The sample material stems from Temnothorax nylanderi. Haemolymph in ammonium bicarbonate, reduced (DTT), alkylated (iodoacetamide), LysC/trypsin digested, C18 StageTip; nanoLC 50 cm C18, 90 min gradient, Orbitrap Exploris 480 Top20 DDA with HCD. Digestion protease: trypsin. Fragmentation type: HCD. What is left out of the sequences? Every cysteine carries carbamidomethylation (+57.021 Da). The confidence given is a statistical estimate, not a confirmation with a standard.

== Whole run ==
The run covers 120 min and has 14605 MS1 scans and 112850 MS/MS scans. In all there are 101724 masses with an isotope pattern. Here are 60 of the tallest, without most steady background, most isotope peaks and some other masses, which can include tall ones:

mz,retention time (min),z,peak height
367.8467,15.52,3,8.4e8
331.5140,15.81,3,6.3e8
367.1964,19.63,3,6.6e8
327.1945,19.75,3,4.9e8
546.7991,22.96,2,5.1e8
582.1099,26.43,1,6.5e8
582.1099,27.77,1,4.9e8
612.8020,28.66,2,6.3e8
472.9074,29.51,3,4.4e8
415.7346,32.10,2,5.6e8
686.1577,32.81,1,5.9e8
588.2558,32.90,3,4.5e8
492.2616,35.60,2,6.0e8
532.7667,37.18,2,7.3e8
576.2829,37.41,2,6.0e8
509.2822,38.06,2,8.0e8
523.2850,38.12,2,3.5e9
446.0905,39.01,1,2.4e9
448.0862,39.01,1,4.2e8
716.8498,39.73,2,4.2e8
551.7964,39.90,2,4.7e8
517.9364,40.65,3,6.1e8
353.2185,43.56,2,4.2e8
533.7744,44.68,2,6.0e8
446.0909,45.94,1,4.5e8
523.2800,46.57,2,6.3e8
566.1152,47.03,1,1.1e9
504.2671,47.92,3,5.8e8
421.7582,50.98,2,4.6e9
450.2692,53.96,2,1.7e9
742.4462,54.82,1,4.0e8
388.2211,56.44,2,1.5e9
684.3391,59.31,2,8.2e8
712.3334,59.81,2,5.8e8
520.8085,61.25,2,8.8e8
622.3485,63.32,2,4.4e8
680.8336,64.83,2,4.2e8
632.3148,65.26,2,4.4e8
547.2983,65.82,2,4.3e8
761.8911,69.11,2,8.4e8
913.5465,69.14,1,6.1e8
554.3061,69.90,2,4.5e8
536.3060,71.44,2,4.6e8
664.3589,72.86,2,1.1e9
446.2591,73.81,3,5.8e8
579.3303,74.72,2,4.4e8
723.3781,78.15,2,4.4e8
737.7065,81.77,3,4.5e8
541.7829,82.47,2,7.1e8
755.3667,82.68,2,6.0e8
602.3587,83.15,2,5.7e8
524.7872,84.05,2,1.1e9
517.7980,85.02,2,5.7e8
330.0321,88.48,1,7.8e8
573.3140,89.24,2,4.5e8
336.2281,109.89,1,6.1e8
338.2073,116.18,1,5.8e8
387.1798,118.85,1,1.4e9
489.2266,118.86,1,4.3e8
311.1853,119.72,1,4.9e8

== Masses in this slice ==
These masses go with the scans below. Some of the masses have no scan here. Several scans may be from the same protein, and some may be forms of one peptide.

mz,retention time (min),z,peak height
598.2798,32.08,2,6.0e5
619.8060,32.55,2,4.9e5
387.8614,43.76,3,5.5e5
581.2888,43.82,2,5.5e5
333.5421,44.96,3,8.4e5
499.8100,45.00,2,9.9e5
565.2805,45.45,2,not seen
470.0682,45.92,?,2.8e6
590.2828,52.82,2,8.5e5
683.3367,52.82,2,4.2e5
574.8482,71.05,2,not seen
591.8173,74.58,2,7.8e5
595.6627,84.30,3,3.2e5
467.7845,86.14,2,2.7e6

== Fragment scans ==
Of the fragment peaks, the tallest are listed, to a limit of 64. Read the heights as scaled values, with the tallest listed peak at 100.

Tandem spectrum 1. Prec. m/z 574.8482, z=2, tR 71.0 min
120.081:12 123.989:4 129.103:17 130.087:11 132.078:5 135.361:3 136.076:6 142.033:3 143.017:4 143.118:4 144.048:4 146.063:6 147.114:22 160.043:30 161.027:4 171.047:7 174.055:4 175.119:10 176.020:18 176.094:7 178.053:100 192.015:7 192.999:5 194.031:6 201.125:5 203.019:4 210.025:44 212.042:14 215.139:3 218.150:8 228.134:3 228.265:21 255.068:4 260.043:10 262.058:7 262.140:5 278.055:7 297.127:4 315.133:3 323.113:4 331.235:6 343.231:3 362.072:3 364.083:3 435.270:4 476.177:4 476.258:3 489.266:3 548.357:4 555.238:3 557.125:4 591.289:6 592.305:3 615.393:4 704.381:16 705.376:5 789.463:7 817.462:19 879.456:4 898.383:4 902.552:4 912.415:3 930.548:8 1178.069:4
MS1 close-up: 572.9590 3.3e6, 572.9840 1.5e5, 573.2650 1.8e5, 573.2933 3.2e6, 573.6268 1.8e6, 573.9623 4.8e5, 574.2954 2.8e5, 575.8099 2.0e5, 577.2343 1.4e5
Possible identities: {"GRTFELILAK with an M+1 precursor": 0.99}
Protein: Prostaglandin E synthase 3 (LOC112453003, A0A6J1PI61, Temnothorax curvispinosus)
Fragment assignments: 120.081 (Imm-F); 129.103 (y1-H2O); 130.087 (y1-NH3); 147.114 (y1); 201.125 (y2-NH3); 218.150 (y2); 331.235 (y3); 591.289 (b5); 704.381 (b6); 789.463 (a7); 817.462 (b7); 902.552 (a8); 930.548 (b8)

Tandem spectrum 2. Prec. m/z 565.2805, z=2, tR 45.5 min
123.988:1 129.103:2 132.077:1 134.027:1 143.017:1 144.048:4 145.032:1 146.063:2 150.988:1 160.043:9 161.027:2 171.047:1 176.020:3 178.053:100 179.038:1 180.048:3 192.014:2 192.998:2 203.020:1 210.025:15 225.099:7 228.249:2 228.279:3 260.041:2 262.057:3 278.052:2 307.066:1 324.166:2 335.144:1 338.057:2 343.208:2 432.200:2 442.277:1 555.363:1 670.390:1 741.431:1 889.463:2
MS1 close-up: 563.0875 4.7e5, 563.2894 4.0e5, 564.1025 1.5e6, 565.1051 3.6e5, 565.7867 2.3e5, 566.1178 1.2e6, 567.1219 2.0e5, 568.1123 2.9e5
Possible identities: {"GTDDADLVPAR": 0.90}
Protein: Heterochromatin protein 1 (LOC112456347, A0A6J1PYY1, Temnothorax curvispinosus)
Fragment assignments: 343.208 (y3); 442.277 (y4); 555.363 (y5); 670.390 (y6); 741.431 (y7)

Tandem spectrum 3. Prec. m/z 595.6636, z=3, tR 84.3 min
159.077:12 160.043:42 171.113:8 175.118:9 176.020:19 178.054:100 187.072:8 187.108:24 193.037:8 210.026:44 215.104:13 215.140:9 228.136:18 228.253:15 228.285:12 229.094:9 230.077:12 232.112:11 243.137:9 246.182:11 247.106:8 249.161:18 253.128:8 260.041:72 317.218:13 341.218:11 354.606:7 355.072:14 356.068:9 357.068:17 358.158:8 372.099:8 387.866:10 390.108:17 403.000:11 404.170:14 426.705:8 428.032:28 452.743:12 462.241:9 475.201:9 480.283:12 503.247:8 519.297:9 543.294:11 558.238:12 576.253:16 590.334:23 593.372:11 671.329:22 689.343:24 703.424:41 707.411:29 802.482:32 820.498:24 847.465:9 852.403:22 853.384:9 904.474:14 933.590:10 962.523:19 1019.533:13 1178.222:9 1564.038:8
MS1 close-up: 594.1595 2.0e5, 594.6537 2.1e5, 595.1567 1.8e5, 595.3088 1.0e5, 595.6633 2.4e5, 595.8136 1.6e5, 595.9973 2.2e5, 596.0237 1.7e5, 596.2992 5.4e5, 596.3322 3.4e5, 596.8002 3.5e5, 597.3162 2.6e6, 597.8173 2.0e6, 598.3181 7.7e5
Possible identities: {"EHHATIYIINLYAVK": 0.99}
Protein: Uncharacterized protein (DBV15_03452, A0A4S2KIS8, Temnothorax longispinosus)
Fragment assignments: 246.182 (y2); 317.218 (y3); 341.218 (int(IIN)); 404.170 (b3); 426.705 (b7++); 475.201 (b4); 480.283 (y4); 558.238 (b5-H2O); 576.253 (b5); 593.372 (y5); 671.329 (b6-H2O); 689.343 (b6); 707.411 (y6); 820.498 (y7); 852.403 (b7); 933.590 (y8)

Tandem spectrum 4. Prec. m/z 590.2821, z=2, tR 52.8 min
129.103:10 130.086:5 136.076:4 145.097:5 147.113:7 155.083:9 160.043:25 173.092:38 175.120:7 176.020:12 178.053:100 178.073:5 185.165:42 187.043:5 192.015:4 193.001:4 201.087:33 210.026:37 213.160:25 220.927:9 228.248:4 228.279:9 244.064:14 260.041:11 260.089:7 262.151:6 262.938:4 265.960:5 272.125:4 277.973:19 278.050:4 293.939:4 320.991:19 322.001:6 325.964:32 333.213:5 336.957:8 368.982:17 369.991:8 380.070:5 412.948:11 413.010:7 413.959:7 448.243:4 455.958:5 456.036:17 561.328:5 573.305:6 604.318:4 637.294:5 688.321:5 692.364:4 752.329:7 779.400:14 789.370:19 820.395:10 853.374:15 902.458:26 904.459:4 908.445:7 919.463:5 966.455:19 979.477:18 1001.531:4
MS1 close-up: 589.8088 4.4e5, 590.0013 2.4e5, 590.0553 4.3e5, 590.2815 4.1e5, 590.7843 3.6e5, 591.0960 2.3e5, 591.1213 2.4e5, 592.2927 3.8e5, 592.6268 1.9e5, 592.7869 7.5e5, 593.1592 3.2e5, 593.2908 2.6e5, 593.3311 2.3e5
Possible identities: {"AEAESMIDSVK": 0.99}
Protein: Uncharacterized protein (DBV15_03452, A0A4S2KIS8, Temnothorax longispinosus)
Fragment assignments: 129.103 (y1-H2O); 130.086 (y1-NH3); 147.113 (y1); 173.092 (a2); 201.087 (b2); 272.125 (b3); 333.213 (y3); 448.243 (y4); 561.328 (y5); 692.364 (y6); 779.400 (y7); 908.445 (y8); 979.477 (y9)

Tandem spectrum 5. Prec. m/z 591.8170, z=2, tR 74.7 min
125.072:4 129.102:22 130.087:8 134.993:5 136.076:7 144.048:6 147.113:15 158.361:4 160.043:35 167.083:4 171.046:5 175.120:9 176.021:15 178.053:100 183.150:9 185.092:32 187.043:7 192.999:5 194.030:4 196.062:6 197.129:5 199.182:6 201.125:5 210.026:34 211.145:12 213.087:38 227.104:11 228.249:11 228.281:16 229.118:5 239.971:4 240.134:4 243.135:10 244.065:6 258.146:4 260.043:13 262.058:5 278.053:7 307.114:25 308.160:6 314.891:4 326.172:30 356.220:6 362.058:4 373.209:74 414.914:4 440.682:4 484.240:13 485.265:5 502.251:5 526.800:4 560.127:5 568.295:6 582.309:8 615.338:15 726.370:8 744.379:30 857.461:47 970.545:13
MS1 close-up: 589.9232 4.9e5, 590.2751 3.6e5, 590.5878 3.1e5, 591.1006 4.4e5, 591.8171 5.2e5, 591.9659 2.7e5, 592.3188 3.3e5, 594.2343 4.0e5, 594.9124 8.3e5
Possible identities: {"DPIIEIEPEK": 0.99}
Protein: Prostaglandin E synthase 3 (LOC112453003, A0A6J1PI61, Temnothorax curvispinosus)
Fragment assignments: 129.102 (y1-H2O); 130.087 (y1-NH3); 147.113 (y1); 183.150 (int(PI-CO)); 185.092 (a2); 211.145 (int(PI)); 213.087 (b2); 227.104 (int(EP)); 243.135 (int(IE)); 258.146 (y2-H2O); 308.160 (b3-H2O); 326.172 (b3); 356.220 (int(IIE)); 373.209 (y3); 484.240 (y4-H2O); 502.251 (y4); 568.295 (b5); 615.338 (y5); 726.370 (y6-H2O); 744.379 (y6); 857.461 (y7); 970.545 (y8)

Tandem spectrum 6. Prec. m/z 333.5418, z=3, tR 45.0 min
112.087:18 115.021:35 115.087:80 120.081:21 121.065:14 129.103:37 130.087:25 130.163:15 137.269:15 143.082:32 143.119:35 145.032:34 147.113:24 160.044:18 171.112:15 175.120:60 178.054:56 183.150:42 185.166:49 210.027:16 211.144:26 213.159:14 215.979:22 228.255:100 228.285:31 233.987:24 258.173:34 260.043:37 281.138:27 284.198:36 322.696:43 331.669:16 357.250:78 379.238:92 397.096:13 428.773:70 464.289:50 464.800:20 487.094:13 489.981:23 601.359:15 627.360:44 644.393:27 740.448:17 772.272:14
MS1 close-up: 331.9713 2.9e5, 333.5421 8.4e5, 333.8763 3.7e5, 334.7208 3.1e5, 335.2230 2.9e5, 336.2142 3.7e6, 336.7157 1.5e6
Possible identities: {"AAVIEALRR": 0.99}
Protein: Large ribosomal subunit protein uL16 (LOC112452725, A0A6J1PH28, Temnothorax curvispinosus)
Fragment assignments: 112.087 (Imm-R-NH3); 115.087 (a2); 143.082 (b2); 175.120 (y1); 258.173 (y4++); 284.198 (int(AVI)); 322.696 (y5++); 379.238 (y6++); 428.773 (y7++); 464.289 (y8++); 627.360 (y5-NH3); 644.393 (y5); 740.448 (y6-NH3)

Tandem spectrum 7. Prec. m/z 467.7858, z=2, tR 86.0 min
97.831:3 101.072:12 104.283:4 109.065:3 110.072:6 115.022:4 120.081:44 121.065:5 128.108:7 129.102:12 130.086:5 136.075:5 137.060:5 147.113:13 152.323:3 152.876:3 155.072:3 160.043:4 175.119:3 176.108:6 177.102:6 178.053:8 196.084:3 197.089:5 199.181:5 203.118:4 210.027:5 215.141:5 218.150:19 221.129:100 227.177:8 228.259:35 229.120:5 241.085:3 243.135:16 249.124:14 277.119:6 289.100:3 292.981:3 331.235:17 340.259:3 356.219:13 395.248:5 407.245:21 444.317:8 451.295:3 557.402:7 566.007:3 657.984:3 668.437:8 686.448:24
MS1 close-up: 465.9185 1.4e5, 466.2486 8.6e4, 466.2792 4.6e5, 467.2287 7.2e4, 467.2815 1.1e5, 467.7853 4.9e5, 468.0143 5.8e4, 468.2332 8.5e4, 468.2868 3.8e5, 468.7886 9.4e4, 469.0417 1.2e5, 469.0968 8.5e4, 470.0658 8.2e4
Possible identities: {"TFELILAK": 0.99}
Protein: Prostaglandin E synthase 3 (LOC112453003, A0A6J1PI61, Temnothorax curvispinosus)
Fragment assignments: 120.081 (Imm-F); 129.102 (y1-H2O); 130.086 (y1-NH3); 147.113 (y1); 199.181 (int(LI-CO)); 215.141 (int(EL-CO)); 218.150 (y2); 221.129 (a2); 227.177 (int(LI)); 243.135 (int(EL)); 249.124 (b2); 277.119 (int(FE)); 331.235 (y3); 340.259 (int(LIL)); 356.219 (int(ELI)); 444.317 (y4); 557.402 (y5); 668.437 (y6-H2O); 686.448 (y6)

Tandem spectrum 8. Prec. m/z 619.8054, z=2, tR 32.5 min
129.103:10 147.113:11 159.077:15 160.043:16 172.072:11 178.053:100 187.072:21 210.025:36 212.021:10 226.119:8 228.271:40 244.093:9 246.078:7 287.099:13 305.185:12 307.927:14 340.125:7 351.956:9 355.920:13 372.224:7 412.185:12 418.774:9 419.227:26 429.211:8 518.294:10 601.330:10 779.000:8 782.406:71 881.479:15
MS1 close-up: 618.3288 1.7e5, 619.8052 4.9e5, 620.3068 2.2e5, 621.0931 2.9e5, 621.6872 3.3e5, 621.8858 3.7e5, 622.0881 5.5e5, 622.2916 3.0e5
Possible identities: {"ADGNVYTVNGTK": 0.99}
Protein: Short-chain specific acyl-CoA dehydrogenase, mitochondrial (LOC112458797, A0A6J1Q807, Temnothorax curvispinosus)
Fragment assignments: 129.103 (y1-H2O); 147.113 (y1); 159.077 (a2); 187.072 (b2); 244.093 (b3); 287.099 (int(DGN)); 305.185 (y3); 340.125 (b4-H2O); 419.227 (y4); 518.294 (y5); 601.330 (y6-H2O); 782.406 (y7); 881.479 (y8)

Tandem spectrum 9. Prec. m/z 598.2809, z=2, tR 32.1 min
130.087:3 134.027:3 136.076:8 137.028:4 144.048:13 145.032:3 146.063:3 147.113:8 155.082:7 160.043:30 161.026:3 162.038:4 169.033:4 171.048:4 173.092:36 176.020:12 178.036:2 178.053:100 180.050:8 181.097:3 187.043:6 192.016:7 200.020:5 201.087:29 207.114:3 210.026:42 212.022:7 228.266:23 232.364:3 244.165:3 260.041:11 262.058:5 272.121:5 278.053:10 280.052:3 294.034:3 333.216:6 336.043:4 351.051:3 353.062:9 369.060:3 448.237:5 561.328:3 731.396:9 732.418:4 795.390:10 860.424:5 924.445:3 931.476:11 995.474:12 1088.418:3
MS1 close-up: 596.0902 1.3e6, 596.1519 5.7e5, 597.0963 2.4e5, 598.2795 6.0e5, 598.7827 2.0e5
Compared with scan 4, this peptide measures about 16.00 Da heavier. The peaks in common include scan 4's b2, b3, y1, y3, y4 and y5. Moved by the same mass: scan 4's y7 to 795.390, y8 to 924.445, y9 to 995.474.
Possible identities: {"AEAESM(+15.99)IDSVK": 0.99}
Protein: Uncharacterized protein (DBV15_03452, A0A4S2KIS8, Temnothorax longispinosus)
Fragment assignments: 130.087 (y1-NH3); 147.113 (y1); 173.092 (a2); 201.087 (b2); 272.121 (b3); 333.216 (y3); 448.237 (y4); 561.328 (y5); 731.396 (y7-CH4SO); 795.390 (y7); 924.445 (y8); 931.476 (y9-CH4SO); 995.474 (y9)

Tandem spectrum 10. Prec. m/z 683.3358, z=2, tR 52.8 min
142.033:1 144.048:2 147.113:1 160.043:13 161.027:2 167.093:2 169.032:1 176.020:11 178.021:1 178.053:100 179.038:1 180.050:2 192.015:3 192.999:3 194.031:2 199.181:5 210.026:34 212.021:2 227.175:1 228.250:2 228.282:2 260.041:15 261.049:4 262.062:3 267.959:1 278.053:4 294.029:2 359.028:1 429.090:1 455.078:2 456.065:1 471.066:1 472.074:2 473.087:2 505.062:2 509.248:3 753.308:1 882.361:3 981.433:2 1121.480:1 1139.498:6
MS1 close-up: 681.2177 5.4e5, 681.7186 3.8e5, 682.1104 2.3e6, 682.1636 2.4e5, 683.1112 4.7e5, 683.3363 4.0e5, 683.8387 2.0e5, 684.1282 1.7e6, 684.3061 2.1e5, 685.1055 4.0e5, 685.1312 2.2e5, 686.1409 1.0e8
Possible identities: {"LIGTVEEDGYGGR": 0.90}
Protein: Carboxylic ester hydrolase (DBV15_12565, A0A4S2L177, Temnothorax longispinosus)
Fragment assignments: 199.181 (a2); 227.175 (b2); 509.248 (y5); 753.308 (y7); 882.361 (y8); 981.433 (y9); 1121.480 (y11-H2O); 1139.498 (y11)

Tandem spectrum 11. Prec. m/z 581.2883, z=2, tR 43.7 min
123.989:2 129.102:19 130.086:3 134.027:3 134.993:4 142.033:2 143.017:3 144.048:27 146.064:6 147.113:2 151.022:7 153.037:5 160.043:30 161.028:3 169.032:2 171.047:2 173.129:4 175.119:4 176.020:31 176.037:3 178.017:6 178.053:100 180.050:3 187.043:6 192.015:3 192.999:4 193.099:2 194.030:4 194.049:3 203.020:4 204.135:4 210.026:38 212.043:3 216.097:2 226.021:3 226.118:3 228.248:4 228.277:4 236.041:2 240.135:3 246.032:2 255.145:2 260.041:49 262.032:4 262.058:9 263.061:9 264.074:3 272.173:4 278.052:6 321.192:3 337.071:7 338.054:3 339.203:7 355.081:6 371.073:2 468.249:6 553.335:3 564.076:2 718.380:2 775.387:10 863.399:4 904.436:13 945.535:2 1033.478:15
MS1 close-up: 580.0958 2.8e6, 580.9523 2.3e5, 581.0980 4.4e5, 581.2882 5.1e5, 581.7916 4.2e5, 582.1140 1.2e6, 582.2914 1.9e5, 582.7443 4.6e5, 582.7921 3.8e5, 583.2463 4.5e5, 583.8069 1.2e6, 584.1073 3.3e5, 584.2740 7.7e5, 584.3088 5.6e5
Possible identities: {"KEEGPYWPR": 0.90}
Protein: Prostaglandin E synthase 3 (LOC112453003, A0A6J1PI61, Temnothorax curvispinosus)
Fragment assignments: 175.119 (y1); 240.135 (b2-H2O); 255.145 (y2-NH3); 272.173 (y2); 775.387 (y6); 904.436 (y7); 1033.478 (y8)

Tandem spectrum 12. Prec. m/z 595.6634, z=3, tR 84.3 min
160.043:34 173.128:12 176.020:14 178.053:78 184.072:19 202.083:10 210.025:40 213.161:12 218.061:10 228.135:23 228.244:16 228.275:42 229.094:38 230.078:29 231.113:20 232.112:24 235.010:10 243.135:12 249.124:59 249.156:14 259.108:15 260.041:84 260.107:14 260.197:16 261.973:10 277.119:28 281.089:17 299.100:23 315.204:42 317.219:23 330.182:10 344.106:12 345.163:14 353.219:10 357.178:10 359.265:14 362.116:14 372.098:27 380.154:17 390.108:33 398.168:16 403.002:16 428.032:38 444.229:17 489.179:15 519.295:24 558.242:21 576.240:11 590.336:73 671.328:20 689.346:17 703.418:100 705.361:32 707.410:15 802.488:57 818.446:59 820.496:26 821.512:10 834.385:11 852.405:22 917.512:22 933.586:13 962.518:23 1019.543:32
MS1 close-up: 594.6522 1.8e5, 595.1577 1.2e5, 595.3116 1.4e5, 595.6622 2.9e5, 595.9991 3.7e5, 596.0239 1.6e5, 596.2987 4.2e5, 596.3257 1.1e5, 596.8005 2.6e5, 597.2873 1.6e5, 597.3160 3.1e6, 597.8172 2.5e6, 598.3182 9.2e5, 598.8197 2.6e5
The same precursor as scan 3 and at about the same time. Shared peaks include scan 3's b6, b7, y3, y6, y7 and y8.
Possible identities: {"EHHATIYIINLYAVK": 0.90}
Protein: Uncharacterized protein (DBV15_03452, A0A4S2KIS8, Temnothorax longispinosus)
Fragment assignments: 317.219 (y3); 558.242 (b5-H2O); 671.328 (b6-H2O); 689.346 (b6); 707.410 (y6); 820.496 (y7); 834.385 (b7-H2O); 852.405 (b7); 933.586 (y8)

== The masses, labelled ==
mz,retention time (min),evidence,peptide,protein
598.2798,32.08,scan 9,AEAESM(+15.99)IDSVK,Uncharacterized protein (A0A4S2KIS8)
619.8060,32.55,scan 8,ADGNVYTVNGTK,"Short-chain specific acyl-CoA dehydrogenase, mitochondrial (A0A6J1Q807)"
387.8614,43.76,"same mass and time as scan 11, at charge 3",KEEGPYWPR,Prostaglandin E synthase 3 (A0A6J1PI61)
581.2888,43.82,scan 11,KEEGPYWPR,Prostaglandin E synthase 3 (A0A6J1PI61)
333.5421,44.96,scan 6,AAVIEALRR,Large ribosomal subunit protein uL16 (A0A6J1PH28)
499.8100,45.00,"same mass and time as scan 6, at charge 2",AAVIEALRR,Large ribosomal subunit protein uL16 (A0A6J1PH28)
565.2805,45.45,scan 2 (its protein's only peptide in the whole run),GTDDADLVPAR,Heterochromatin protein 1 (A0A6J1PYY1) (rests on one peptide)
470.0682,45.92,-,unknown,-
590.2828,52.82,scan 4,AEAESMIDSVK,Uncharacterized protein (A0A4S2KIS8)
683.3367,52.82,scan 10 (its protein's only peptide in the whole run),LIGTVEEDGYGGR,Carboxylic ester hydrolase (A0A4S2L177) (rests on one peptide)
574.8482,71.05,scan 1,GRTFELILAK with an M+1 precursor,Prostaglandin E synthase 3 (A0A6J1PI61)
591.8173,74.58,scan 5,DPIIEIEPEK,Prostaglandin E synthase 3 (A0A6J1PI61)
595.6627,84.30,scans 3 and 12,EHHATIYIINLYAVK,Uncharacterized protein (A0A4S2KIS8)
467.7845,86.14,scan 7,TFELILAK,Prostaglandin E synthase 3 (A0A6J1PI61)

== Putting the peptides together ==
- Scans 1, 5, 7 and 11: 4 peptides of Prostaglandin E synthase 3 (LOC112453003, A0A6J1PI61, Temnothorax curvispinosus). These scans cover residues 32-41 and 76-94 of its 170 residues.
- Scans 3, 4, 9 and 12: 2 peptides of Uncharacterized protein (DBV15_03452, A0A4S2KIS8, Temnothorax longispinosus). These scans cover residues 64-78 and 160-170 of its 333 residues.